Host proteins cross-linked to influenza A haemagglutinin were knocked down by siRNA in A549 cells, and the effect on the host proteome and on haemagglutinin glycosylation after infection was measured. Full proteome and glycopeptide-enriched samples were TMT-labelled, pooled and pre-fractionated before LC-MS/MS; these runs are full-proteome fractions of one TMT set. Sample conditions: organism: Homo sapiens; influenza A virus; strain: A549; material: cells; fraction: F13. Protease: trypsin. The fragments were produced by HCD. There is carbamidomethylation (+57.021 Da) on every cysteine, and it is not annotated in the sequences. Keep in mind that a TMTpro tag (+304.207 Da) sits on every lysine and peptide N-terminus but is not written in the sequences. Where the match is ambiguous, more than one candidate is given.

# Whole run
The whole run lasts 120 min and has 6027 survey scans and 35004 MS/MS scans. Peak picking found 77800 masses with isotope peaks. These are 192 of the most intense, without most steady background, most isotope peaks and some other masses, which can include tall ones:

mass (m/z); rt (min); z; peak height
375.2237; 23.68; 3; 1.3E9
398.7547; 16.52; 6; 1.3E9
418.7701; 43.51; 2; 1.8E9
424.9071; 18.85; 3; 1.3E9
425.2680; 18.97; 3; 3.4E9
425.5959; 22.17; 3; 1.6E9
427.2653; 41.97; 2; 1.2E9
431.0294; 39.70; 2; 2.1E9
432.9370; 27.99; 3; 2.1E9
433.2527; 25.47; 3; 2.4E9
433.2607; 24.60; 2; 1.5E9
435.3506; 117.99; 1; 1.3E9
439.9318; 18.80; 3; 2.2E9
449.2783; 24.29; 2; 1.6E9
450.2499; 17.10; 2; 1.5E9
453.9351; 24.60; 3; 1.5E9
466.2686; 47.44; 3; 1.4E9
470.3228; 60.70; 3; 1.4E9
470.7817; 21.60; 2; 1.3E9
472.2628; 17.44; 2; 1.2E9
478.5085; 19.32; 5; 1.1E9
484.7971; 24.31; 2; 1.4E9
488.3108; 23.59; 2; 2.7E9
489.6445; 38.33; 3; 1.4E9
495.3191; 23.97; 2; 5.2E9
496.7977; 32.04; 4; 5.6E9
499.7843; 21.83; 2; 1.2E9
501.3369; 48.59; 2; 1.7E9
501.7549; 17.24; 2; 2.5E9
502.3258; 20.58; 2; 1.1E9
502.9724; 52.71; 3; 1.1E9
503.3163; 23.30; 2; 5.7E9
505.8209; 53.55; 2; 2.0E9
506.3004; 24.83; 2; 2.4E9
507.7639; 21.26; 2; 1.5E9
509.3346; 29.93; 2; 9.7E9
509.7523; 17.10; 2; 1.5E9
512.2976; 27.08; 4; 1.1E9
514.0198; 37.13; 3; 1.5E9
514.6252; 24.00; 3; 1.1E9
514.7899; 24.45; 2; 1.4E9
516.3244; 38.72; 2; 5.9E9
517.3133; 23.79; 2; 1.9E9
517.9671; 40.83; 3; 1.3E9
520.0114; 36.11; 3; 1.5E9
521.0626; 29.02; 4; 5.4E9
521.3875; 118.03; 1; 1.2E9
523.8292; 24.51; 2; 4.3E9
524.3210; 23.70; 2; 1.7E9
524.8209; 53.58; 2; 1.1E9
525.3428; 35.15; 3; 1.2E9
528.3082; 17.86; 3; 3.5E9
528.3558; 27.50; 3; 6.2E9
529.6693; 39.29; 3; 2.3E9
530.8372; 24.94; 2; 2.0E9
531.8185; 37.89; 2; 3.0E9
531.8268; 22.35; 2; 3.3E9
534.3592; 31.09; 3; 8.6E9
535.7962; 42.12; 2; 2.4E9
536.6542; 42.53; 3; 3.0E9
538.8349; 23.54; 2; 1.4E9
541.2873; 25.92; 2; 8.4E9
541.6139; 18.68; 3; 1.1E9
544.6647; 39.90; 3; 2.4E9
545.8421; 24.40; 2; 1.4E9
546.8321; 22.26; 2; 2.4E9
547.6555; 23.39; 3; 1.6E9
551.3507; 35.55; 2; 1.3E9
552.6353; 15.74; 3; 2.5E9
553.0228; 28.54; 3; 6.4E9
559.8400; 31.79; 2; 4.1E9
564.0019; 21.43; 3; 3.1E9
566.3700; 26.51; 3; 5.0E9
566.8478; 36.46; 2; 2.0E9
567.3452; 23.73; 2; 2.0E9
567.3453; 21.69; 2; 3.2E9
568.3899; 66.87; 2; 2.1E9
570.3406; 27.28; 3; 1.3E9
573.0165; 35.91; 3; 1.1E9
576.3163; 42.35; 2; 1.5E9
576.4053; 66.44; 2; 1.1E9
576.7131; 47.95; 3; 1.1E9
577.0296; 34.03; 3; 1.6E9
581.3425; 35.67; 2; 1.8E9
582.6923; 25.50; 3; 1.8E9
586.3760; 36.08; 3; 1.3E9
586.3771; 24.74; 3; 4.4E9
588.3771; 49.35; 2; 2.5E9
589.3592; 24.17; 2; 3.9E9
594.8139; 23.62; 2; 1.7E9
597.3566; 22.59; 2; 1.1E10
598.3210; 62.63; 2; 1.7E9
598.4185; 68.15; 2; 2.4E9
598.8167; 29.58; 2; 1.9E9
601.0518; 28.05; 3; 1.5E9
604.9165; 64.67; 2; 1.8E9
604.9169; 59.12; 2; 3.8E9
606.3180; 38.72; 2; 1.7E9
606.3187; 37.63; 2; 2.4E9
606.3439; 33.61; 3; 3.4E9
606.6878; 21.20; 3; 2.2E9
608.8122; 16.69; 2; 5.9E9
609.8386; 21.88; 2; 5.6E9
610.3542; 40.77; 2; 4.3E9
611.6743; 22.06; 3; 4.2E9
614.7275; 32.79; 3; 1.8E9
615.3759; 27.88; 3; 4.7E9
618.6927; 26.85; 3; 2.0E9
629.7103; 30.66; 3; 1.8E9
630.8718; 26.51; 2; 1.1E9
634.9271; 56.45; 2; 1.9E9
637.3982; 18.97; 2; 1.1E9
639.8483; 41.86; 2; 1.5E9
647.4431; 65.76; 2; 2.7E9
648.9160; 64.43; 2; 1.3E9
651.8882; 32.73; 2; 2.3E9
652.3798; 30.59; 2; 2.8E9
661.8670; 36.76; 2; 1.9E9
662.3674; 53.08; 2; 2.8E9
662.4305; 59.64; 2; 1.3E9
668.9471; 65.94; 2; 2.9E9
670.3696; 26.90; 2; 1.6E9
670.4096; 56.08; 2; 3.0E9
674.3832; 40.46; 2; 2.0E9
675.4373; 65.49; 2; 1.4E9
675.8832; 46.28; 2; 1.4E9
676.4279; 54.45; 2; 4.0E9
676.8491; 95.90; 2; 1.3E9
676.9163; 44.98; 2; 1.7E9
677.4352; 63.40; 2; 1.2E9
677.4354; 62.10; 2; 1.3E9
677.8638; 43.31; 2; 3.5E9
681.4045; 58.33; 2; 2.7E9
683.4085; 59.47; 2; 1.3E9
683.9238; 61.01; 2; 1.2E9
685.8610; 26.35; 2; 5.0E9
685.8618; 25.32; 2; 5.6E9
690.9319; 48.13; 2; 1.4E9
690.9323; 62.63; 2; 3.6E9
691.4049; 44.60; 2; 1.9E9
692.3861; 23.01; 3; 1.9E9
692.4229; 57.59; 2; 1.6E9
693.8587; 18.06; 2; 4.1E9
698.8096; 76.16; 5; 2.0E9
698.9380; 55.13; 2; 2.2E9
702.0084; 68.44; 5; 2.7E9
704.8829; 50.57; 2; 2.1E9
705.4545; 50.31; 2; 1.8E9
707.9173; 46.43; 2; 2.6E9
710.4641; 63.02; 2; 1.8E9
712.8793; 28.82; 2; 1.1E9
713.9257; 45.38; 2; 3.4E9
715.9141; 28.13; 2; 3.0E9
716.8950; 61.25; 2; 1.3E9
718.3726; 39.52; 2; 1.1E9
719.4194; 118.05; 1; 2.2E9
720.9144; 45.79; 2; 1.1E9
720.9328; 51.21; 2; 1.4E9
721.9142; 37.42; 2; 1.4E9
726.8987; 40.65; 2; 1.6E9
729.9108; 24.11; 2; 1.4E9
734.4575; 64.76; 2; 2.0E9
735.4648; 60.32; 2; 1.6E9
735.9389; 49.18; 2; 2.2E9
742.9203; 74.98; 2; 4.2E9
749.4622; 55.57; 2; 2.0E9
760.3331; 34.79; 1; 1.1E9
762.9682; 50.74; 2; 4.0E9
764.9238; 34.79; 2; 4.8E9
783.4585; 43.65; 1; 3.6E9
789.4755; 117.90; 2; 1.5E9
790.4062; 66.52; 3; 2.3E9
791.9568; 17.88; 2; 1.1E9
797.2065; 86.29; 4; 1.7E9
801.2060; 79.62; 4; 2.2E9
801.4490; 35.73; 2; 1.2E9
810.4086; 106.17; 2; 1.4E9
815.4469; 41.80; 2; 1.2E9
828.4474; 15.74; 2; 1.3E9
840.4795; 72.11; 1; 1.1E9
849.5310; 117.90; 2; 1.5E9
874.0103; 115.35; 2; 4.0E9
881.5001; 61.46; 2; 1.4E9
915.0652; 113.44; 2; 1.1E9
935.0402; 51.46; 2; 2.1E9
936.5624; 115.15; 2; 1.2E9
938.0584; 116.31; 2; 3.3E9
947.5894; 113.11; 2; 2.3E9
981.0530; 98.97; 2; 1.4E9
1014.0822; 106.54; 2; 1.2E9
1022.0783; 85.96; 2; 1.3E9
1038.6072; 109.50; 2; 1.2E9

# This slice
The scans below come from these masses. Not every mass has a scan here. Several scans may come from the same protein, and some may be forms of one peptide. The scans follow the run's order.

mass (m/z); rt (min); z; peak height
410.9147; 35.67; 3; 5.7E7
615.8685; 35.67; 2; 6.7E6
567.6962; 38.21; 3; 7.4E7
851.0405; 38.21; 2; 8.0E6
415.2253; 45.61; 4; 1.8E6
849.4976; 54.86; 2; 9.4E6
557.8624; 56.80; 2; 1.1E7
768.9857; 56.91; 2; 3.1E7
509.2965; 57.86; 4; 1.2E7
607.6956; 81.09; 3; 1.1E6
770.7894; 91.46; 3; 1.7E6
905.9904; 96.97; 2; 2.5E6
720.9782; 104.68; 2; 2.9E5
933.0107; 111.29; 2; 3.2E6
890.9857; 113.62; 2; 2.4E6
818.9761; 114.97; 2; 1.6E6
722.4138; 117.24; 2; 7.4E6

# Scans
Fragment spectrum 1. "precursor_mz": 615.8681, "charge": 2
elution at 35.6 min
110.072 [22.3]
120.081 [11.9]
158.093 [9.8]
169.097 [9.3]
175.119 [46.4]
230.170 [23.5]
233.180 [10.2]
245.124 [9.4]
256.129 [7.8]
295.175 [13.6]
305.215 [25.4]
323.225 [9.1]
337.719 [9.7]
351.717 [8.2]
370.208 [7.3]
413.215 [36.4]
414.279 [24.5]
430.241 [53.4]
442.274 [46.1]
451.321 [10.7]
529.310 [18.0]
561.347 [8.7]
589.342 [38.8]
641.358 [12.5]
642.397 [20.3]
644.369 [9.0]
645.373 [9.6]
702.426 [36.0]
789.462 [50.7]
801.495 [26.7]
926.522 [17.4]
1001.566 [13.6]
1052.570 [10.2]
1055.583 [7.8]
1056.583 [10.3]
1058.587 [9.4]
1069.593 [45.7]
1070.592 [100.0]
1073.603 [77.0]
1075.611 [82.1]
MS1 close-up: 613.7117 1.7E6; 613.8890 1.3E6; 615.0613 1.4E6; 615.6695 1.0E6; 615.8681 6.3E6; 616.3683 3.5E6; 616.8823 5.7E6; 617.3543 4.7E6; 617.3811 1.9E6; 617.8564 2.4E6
Annotated peaks:
- y1 +R, 175.119
- y4 +PAS, 430.241
- y5 +V, 529.310
- y6 +I, 642.397
- y7 +F, 789.462
- b1 +H, 442.274
- b2 +F, 589.342
- b3 +I, 702.426
- b4 +V, 801.495
- y1-NH3, 158.093
- y2-NH3, 245.124
- y4-NH3, 413.215
- a1, 414.279
- a2, 561.347
- internal-PA, 169.097
- internal-PAS, 256.129
- imm. H, 110.072
- imm. F, 120.081
- intact tag, 305.215
Best candidate: HFIVPASR
How sure: 50%
Alternative assignments: HFLVPASR [50%]
From: Centromere protein V (CENPV, Q7Z7K6) (or a close relative)

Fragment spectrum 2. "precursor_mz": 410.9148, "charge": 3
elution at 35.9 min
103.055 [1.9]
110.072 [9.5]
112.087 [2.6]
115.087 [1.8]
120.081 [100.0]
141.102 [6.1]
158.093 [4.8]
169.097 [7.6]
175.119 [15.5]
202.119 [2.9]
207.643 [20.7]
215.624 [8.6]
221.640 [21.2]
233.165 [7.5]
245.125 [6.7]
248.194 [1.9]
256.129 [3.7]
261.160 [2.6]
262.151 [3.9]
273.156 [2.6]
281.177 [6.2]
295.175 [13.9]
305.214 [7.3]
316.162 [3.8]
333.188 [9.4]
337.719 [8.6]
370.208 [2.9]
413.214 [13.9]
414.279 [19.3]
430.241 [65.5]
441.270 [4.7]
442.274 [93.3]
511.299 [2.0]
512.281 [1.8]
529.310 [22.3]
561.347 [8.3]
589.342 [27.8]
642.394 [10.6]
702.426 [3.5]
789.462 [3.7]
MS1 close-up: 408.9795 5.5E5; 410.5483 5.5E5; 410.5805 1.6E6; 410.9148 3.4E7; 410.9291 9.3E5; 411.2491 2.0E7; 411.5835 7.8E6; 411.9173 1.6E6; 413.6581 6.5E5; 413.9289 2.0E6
Annotated peaks:
- y1 +R, 175.119
- y2 +S, 262.151
- y3 +A, 333.188
- y4 +P, 430.241
- y4^2, 215.624
- y5 +V, 529.310
- y6 +I, 642.394
- y7 +F, 789.462
- b1 +H, 442.274
- b1^2, 221.640
- b2 +F, 589.342
- b2^2, 295.175
- b3 +I, 702.426
- y1-NH3, 158.093
- y2-NH3, 245.125
- y3-NH3, 316.162
- y4-NH3, 413.214
- y5-H2O, 511.299
- y5-NH3, 512.281
- a1, 414.279
- a2, 561.347
- internal-PA-CO, 141.102
- internal-PA, 169.097
- internal-FI-CO, 233.165
- internal-PAS, 256.129
- internal-FI, 261.160
- imm. H, 110.072
- imm. R-NH3, 112.087
- imm. F, 120.081
- intact tag, 305.214
Best candidate: HFIVPASR
How sure: 50%
Alternative assignments: HFLVPASR [50%]
From: Centromere protein V (CENPV, Q7Z7K6) (or a close relative)

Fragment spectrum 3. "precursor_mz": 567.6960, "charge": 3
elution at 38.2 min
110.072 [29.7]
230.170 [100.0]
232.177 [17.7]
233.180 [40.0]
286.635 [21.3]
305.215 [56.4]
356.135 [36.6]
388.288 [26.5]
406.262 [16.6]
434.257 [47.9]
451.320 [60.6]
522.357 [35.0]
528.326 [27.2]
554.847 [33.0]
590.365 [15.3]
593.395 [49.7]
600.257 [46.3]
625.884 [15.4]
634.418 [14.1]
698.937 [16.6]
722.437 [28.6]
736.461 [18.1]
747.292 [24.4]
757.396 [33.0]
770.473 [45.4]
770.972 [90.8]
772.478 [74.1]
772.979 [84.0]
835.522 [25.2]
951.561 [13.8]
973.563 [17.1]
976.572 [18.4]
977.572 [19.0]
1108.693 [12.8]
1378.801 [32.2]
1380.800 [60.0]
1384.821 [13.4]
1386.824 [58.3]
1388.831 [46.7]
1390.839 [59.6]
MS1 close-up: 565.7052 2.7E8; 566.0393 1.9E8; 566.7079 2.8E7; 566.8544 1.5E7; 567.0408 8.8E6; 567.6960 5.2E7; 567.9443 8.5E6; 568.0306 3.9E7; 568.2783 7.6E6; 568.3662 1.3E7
Annotated peaks:
- y1 +K, 451.320
- y2 +A, 522.357
- y3 +A, 593.395
- y4 +E, 722.437
- y5 +L, 835.522
- y6^2 +K, 634.418
- b1 +E, 434.257
- b4 +KLE, 1108.693
- b4^2, 554.847
- b5^2 +A, 590.365
- b6^2 +A, 625.884
- a1, 406.262
- intact tag, 305.215
Best candidate: EKLEAAK
How sure: 99%
From: Dynein axonemal heavy chain 5 (DNAH5, Q8TE73) (or a close relative)

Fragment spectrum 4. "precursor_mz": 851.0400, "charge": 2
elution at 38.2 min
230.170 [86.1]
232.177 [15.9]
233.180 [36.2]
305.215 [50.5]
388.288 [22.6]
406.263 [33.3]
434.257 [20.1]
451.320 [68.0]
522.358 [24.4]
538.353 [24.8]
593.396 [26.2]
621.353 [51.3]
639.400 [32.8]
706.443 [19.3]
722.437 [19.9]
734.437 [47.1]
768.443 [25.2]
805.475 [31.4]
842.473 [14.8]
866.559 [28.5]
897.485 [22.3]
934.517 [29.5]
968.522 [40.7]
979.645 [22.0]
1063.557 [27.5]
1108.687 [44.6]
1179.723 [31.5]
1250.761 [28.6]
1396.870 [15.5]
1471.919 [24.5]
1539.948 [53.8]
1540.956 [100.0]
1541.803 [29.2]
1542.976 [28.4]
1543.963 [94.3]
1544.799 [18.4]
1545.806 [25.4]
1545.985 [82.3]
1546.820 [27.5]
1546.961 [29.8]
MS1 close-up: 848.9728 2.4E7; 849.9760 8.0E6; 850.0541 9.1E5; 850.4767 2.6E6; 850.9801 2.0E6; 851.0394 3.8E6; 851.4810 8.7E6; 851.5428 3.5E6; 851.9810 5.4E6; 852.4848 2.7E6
Same neutral mass as scan 3, at another charge and at about the same time. The peaks in common include that scan's b1, b4, y1, y2, y3 and y4.
Annotated peaks:
- y1 +K, 451.320
- y2 +A, 522.358
- y3 +A, 593.396
- y4 +E, 722.437
- b1 +E, 434.257
- b2 +K, 866.559
- b3 +L, 979.645
- b4 +E, 1108.687
- b5 +A, 1179.723
- b6 +A, 1250.761
- a1, 406.263
- intact tag, 305.215
Best candidate: EKLEAAK
How sure: 99%
From: Dynein axonemal heavy chain 5 (DNAH5, Q8TE73) (or a close relative)
Probable co-eluting peptide: TTNIAEETSK/2 at m/z 851.48, with y2 538.353, b3 621.353, y3 639.400, b4 734.437, y4 768.443, b5 805.475, y5 897.485, b6 934.517, y6 968.522, b7 1063.557

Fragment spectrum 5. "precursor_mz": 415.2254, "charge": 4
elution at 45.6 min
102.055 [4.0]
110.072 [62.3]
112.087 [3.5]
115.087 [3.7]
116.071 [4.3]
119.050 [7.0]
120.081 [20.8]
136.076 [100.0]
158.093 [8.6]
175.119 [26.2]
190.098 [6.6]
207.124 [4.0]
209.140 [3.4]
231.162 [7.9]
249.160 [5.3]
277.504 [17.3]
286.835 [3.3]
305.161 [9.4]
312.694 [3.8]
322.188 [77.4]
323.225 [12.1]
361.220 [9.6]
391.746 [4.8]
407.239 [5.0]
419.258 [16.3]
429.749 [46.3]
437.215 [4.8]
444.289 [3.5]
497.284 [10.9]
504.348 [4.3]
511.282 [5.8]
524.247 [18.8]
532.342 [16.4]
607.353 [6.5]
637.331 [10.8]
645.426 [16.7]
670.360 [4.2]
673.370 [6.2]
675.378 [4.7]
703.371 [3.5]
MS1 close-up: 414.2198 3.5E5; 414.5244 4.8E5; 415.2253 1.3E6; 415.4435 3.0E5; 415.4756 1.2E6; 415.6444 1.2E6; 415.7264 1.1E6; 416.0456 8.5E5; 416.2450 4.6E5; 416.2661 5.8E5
Annotated peaks:
- y1 +R, 175.119
- y2 +F, 322.188
- y3 +D, 437.215
- y4 +S, 524.247
- y5 +L, 637.331
- b1^2 +R, 231.162
- b2^2 +Y, 312.694
- b3^2 +P, 361.220
- b4^2 +H, 429.749
- b4^3, 286.835
- b5^2 +Y, 511.282
- y1-NH3, 158.093
- y2-NH3, 305.161
- b2-NH3, 607.353
- imm. H, 110.072
- imm. R-NH3, 112.087
- imm. F, 120.081
- imm. Y, 136.076
Best candidate: RYPHYLSDFR
How sure: 99%
From: Anion exchange protein 2 (SLC4A2, P04920)

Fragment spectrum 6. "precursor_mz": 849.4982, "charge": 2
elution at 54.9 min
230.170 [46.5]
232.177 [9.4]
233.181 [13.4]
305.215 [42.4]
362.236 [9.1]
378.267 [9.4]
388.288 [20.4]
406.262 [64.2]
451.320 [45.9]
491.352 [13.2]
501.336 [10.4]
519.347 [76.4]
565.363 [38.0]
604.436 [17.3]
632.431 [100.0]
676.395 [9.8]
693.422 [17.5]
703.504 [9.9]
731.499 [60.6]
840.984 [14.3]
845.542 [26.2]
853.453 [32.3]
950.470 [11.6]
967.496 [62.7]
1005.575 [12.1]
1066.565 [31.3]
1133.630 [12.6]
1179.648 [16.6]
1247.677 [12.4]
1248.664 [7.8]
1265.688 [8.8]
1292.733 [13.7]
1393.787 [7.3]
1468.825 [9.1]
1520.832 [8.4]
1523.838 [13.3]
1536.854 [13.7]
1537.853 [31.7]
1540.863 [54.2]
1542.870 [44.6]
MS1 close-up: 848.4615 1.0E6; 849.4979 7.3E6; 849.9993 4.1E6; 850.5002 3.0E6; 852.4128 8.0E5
Annotated peaks:
- y1 +K, 451.320
- y2 +N, 565.363
- y3 +Q, 693.422
- y4 +C, 853.453
- y5 +N, 967.496
- y6 +V, 1066.565
- y7 +L, 1179.648
- y8 +L, 1292.733
- b1 +T, 406.262
- b2 +L, 519.347
- b3 +L, 632.431
- b4 +V, 731.499
- b5 +N, 845.542
- b6 +C, 1005.575
- b7 +Q, 1133.630
- b8 +N, 1247.677
- y3-NH3, 676.395
- y5-NH3, 950.470
- b2-H2O, 501.336
- a1, 378.267
- a2, 491.352
- a3, 604.436
- a4, 703.504
- precursor-NH3^2, 840.984
- intact tag, 305.215
Best candidate: TLLVNCQNK
How sure: 99%
From: TBC1 domain family member 15 (TBC1D15, Q8TC07)

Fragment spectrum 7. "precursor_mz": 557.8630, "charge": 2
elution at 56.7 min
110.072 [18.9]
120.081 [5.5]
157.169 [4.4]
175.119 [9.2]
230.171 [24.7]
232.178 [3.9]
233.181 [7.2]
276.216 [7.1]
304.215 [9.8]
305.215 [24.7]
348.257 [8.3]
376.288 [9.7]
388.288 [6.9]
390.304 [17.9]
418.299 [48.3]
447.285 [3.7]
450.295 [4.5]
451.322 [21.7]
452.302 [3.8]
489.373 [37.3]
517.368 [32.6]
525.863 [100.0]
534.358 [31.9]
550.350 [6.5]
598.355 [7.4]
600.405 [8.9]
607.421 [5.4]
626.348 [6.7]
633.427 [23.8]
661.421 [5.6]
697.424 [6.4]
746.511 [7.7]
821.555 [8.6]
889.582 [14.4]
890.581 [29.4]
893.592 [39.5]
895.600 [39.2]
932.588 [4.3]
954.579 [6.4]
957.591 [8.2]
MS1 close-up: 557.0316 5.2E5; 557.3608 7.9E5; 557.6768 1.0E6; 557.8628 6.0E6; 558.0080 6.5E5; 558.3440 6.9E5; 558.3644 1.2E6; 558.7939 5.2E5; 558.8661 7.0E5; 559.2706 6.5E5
Annotated peaks: none
Best candidate: not identified

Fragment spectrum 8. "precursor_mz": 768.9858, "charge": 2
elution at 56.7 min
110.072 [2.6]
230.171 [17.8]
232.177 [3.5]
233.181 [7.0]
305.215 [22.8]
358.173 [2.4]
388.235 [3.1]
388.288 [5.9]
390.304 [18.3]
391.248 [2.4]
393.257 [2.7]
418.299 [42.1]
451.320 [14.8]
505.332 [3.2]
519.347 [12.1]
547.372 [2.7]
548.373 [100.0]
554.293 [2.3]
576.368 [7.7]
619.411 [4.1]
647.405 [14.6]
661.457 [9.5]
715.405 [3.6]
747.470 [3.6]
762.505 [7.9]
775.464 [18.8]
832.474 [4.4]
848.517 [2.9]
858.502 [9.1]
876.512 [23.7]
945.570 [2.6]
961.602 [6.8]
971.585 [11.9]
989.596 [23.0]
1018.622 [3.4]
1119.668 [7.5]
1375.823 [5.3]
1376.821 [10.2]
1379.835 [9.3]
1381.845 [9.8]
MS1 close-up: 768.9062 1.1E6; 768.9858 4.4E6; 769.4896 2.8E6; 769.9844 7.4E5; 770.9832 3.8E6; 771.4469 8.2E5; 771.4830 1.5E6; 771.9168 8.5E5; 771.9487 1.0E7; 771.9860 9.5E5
Annotated peaks:
- y1 +K, 451.320
- y2 +P, 548.373
- y3 +L, 661.457
- y4 +T, 762.505
- y6 +AQ, 961.602
- y7 +G, 1018.622
- y8 +T, 1119.668
- b1 +I, 418.299
- b2 +T, 519.347
- b3 +G, 576.368
- b4 +A, 647.405
- b5 +Q, 775.464
- b6 +T, 876.512
- b7 +L, 989.596
- b6-H2O, 858.502
- b7-H2O, 971.585
- a1, 390.304
- a4, 619.411
- a5, 747.470
- a6, 848.517
- internal-TGAQ, 358.173
- intact tag, 305.215
Best candidate: ITGAQTLPK
How sure: 99%
From: Volume-regulated anion channel subunit LRRC8D (LRRC8D, Q7L1W4)

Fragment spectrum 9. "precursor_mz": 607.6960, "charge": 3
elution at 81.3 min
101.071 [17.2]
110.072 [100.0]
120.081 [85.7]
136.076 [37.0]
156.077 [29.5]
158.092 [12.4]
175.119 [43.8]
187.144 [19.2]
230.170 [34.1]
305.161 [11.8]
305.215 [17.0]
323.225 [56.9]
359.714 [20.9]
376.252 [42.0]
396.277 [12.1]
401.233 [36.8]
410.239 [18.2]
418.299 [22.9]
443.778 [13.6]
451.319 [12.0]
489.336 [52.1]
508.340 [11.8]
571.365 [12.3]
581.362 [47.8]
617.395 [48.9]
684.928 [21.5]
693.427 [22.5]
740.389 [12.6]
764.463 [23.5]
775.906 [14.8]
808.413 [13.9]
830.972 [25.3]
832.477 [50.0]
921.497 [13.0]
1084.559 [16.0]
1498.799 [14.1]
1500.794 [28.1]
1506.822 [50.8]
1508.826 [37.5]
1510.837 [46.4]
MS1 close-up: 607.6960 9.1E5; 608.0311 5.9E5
Annotated peaks:
- y1 +R, 175.119
- y5^2, 305.161
- y7 +QA, 808.413
- y8 +L, 921.497
- y9 +Y, 1084.559
- b4^2, 571.365
- b7^2 +AVG, 684.928
- y1-NH3, 158.092
- imm. Q, 101.071
- imm. F, 120.081
- imm. Y, 136.076
- intact tag, 305.215
Best candidate: KYLQAVGMFR
How sure: 99%
From: Cytoplasmic aconitate hydratase (ACO1, P21399)

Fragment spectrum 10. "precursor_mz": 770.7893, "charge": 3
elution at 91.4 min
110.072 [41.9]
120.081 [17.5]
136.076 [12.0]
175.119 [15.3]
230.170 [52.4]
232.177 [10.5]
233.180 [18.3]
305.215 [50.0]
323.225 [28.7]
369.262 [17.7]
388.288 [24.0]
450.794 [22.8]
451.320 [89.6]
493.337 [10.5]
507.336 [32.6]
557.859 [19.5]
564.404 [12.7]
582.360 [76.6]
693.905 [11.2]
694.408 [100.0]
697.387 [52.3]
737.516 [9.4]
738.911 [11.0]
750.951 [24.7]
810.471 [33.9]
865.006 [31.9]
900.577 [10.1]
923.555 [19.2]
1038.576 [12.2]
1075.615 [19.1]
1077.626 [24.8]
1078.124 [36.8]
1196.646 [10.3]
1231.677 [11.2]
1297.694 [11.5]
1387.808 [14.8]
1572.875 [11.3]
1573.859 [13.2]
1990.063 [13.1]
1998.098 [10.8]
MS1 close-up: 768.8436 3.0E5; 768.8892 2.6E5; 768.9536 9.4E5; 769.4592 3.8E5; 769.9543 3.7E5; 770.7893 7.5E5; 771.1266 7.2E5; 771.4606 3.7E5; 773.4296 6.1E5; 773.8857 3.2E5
Annotated peaks:
- y1 +K, 451.320
- y2 +M, 582.360
- y3 +D, 697.387
- y4 +L, 810.471
- y5 +I, 923.555
- y6 +D, 1038.576
- y8 +GT, 1196.646
- y9 +T, 1297.694
- y11 +YI, 1573.859
- b1 +K, 737.516
- b1^2, 369.262
- b2 +Y, 900.577
- b2^2, 450.794
- b3^2 +I, 507.336
- b4^2 +T, 557.859
- b7 +GTD, 1387.808
- b7^2, 694.408
- b8^2 +I, 750.951
- b10^2 +LD, 865.006
- imm. Y, 136.076
- intact tag, 305.215
Best candidate: KYITGTDILDMK
How sure: 99%
From: Transmembrane emp24 domain-containing protein 5 (TMED5, Q9Y3A6)

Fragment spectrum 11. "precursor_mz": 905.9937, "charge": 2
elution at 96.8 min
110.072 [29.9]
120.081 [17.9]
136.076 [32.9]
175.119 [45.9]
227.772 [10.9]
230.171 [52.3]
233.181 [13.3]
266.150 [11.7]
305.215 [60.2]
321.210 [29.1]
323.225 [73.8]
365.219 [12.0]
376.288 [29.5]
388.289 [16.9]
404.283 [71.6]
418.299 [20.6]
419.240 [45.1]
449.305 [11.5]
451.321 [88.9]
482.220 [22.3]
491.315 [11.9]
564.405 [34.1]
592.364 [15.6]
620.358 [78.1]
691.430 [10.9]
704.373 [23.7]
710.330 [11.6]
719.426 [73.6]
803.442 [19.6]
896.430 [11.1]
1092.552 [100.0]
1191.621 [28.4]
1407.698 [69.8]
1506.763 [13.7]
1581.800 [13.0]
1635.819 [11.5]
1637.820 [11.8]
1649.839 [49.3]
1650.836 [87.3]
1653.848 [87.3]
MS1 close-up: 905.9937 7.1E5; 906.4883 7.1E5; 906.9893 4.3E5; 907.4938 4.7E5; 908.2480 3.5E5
Annotated peaks:
- y1 +R, 175.119
- y3 +CF, 482.220
- y5 +VE, 710.330
- y7 +SV, 896.430
- y9 +PV, 1092.552
- y10 +V, 1191.621
- y12 +SE, 1407.698
- b1 +V, 404.283
- b2 +S, 491.315
- b3 +E, 620.358
- b4 +V, 719.426
- a1, 376.288
- a3, 592.364
- a4, 691.430
- imm. F, 120.081
- intact tag, 305.215
Best candidate: VSEVPVSVVECFR
How sure: 99%
From: Pre-rRNA-processing protein TSR1 homolog (TSR1, Q2NL82)

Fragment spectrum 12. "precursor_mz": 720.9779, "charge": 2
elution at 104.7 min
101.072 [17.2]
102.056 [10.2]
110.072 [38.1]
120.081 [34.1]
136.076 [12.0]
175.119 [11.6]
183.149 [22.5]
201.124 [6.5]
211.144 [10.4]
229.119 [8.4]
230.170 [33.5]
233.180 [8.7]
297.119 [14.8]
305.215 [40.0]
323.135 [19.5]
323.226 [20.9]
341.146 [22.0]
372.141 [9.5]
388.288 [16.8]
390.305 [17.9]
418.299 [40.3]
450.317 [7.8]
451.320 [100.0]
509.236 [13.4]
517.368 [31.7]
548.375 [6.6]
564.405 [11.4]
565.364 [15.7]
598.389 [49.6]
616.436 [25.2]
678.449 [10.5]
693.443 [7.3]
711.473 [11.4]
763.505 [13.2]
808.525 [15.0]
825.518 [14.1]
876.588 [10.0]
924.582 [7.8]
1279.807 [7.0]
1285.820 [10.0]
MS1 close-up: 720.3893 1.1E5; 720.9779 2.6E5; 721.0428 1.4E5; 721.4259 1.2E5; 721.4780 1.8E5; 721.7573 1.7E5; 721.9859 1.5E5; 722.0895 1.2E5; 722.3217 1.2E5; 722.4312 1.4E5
Annotated peaks:
- y1 +K, 451.320
- y2 +N, 565.364
- y3 +L, 678.449
- y4 +F, 825.518
- y5 +V, 924.582
- b2 +VI, 517.368
- b3 +V, 616.436
- b4 +F, 763.505
- b5 +L, 876.588
- imm. F, 120.081
- intact tag, 305.215
Best candidate: VIVFLNK
How sure: 90%
Alternative assignments: IVVFLNK [5%]
From: Vomeronasal type-1 receptor 5 (VN1R5, Q7Z5H4)

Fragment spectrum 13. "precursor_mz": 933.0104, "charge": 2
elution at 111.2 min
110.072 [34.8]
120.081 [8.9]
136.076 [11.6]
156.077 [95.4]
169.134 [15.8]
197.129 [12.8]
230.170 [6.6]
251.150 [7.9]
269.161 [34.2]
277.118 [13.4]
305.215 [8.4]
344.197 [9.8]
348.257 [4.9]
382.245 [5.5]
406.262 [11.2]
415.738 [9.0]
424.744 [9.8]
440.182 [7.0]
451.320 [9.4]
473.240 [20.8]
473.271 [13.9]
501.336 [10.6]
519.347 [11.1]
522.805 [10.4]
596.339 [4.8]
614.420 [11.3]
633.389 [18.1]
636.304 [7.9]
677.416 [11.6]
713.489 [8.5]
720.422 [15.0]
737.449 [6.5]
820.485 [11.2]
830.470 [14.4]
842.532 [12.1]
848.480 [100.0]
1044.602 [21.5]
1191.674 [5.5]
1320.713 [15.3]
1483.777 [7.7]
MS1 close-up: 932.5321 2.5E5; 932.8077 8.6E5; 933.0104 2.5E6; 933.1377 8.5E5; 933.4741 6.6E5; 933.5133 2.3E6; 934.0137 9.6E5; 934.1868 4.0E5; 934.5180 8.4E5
Annotated peaks:
- y1 +H, 156.077
- y2 +L, 269.161
- y3 +I, 382.245
- b1 +T, 406.262
- b2 +L, 519.347
- b3 +N, 633.389
- b4 +S, 720.422
- b5 +Q, 848.480
- b7 +PV, 1044.602
- b8 +F, 1191.674
- b9 +E, 1320.713
- b10 +Y, 1483.777
- y2-H2O, 251.150
- b2-H2O, 501.336
- b5-H2O, 830.470
- a5, 820.485
- internal-PV-CO, 169.134
- internal-PV, 197.129
- internal-FE, 277.118
- internal-PVF, 344.197
- internal-FEY, 440.182
- internal-PVFE, 473.240
- internal-PVFEY, 636.304
- imm. H, 110.072
- imm. F, 120.081
- imm. Y, 136.076
- intact tag, 305.215
Best candidate: TLNSQPVFEYILH
How sure: 99%
From: Terminal uridylyltransferase 7 (TUT7, Q5VYS8)

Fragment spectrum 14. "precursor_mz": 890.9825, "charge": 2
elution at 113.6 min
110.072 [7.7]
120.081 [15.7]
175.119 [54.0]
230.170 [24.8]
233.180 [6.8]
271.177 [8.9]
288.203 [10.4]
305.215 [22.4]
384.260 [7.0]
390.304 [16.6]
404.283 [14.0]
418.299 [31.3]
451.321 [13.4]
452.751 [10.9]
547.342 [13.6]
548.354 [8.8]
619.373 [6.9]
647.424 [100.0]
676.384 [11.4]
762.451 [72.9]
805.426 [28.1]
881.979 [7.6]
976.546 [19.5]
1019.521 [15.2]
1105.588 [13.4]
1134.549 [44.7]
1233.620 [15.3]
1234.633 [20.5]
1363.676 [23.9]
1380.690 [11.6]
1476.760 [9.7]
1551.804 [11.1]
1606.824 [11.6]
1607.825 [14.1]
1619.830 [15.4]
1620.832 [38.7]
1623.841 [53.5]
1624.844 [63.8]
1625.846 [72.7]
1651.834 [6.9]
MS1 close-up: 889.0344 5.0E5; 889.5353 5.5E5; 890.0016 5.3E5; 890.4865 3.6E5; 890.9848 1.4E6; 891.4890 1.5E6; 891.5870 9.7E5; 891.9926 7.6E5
Annotated peaks:
- y1 +R, 175.119
- y2 +I, 288.203
- y4 +FL, 548.354
- y5 +V, 647.424
- y6 +D, 762.451
- y8 +VD, 976.546
- y9 +E, 1105.588
- y10 +E, 1234.633
- y11 +E, 1363.676
- b1 +L, 418.299
- b2 +E, 547.342
- b3 +E, 676.384
- b4 +E, 805.426
- b6 +VD, 1019.521
- b7 +D, 1134.549
- b8 +V, 1233.620
- b9 +F, 1380.690
- y2-NH3, 271.177
- y3-NH3, 384.260
- a1, 390.304
- precursor-H2O^2, 881.979
- imm. F, 120.081
- intact tag, 305.215
Best candidate: LEEEVDDVFLIR
How sure: 90%
From: G-rich sequence factor 1 (GRSF1, Q12849)

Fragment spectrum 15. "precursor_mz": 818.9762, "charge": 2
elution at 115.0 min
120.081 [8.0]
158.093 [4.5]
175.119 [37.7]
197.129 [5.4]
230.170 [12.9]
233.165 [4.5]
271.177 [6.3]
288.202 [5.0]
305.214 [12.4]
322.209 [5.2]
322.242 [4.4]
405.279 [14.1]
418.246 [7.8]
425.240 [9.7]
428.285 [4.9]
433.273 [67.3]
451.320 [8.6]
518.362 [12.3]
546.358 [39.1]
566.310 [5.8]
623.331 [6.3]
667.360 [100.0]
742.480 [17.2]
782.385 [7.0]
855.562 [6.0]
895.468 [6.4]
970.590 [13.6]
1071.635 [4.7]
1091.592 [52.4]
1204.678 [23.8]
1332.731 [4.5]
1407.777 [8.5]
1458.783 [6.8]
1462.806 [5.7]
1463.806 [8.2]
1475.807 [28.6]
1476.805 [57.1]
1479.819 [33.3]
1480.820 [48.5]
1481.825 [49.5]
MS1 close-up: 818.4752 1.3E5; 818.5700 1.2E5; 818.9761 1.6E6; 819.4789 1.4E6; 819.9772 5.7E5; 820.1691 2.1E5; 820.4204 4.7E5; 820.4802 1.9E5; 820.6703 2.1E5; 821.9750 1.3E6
Annotated peaks:
- y1 +R, 175.119
- y2 +L, 288.202
- y4 +MF, 566.310
- y5 +T, 667.360
- y6 +D, 782.385
- y7 +L, 895.468
- y9 +PV, 1091.592
- y10 +L, 1204.678
- b1 +Q, 433.273
- b2 +L, 546.358
- b4 +PV, 742.480
- b5 +L, 855.562
- b6 +D, 970.590
- b7 +T, 1071.635
- y1-NH3, 158.093
- y2-NH3, 271.177
- y3-NH3, 418.246
- b9-NH3, 1332.731
- a1, 405.279
- a2, 518.362
- internal-PV, 197.129
- internal-PVLD, 425.240
- imm. F, 120.081
- intact tag, 305.214
Best candidate: QLPVLDTMFLR
How sure: 99%
From: Soluble lamin-associated protein of 75 kDa (FAM169A, Q9Y6X4)

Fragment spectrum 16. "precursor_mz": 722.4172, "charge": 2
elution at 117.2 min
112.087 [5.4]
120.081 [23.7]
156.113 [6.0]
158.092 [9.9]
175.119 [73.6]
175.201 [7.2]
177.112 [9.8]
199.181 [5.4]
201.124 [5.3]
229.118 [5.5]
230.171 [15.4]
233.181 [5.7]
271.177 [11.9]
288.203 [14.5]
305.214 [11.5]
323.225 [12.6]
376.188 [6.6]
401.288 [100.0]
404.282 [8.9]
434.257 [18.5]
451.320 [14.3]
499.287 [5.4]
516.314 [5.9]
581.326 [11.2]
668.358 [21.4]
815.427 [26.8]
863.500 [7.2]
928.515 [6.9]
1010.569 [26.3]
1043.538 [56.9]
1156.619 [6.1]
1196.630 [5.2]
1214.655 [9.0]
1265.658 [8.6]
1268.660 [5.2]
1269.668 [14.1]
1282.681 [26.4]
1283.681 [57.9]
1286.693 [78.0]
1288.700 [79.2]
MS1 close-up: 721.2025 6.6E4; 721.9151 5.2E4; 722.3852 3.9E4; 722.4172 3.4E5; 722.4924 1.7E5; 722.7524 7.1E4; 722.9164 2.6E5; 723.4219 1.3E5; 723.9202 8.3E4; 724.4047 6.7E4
Annotated peaks:
- y1 +R, 175.119
- y2 +L, 288.203
- y3 +I, 401.288
- y4 +D, 516.314
- y7 +SFL, 863.500
- y8 +F, 1010.569
- b1 +E, 434.257
- b2 +F, 581.326
- b3 +S, 668.358
- b4 +F, 815.427
- b5 +L, 928.515
- b6 +D, 1043.538
- b7 +I, 1156.619
- y1-NH3, 158.092
- y2-NH3, 271.177
- y4-NH3, 499.287
- internal-LD-CO, 201.124
- internal-LD, 229.118
- internal-FLD, 376.188
- imm. R-NH3, 112.087
- imm. F, 120.081
- intact tag, 305.214
Best candidate: EFSFLDILR
How sure: 90%
From: TBC1 domain family member 15 (TBC1D15, Q8TC07)

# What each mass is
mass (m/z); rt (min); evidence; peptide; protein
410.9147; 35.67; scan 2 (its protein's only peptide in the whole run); HFIVPASR (I or L uncertain); CENPV (or a close relative) (rests on one peptide)
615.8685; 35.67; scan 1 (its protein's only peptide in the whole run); HFIVPASR (I or L uncertain); CENPV (or a close relative) (rests on one peptide)
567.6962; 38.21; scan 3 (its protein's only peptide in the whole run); EKLEAAK; DNAH5 (or a close relative) (rests on one peptide)
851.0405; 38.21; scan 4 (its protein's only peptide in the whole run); EKLEAAK; DNAH5 (or a close relative) (rests on one peptide)
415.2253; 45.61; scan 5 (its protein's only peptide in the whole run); RYPHYLSDFR; SLC4A2 (rests on one peptide)
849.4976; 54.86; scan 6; TLLVNCQNK; TBC1D15
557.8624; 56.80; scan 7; unlabelled; -
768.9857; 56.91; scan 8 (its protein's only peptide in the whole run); ITGAQTLPK; LRRC8D (rests on one peptide)
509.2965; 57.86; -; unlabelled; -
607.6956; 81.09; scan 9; KYLQAVGMFR; ACO1
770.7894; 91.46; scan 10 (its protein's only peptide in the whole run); KYITGTDILDMK; TMED5 (rests on one peptide)
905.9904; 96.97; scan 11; VSEVPVSVVECFR; TSR1
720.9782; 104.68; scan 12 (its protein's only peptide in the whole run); VIVFLNK; VN1R5 (rests on one peptide)
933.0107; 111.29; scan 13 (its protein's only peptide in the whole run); TLNSQPVFEYILH; TUT7 (rests on one peptide)
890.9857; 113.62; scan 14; LEEEVDDVFLIR; GRSF1
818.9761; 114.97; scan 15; QLPVLDTMFLR; FAM169A
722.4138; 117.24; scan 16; EFSFLDILR; TBC1D15

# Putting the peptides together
- Scans 6 and 16: 2 peptides of TBC1 domain family member 15 (TBC1D15, Q8TC07). These scans cover residues 192-200 and 539-547 of its 691 residues.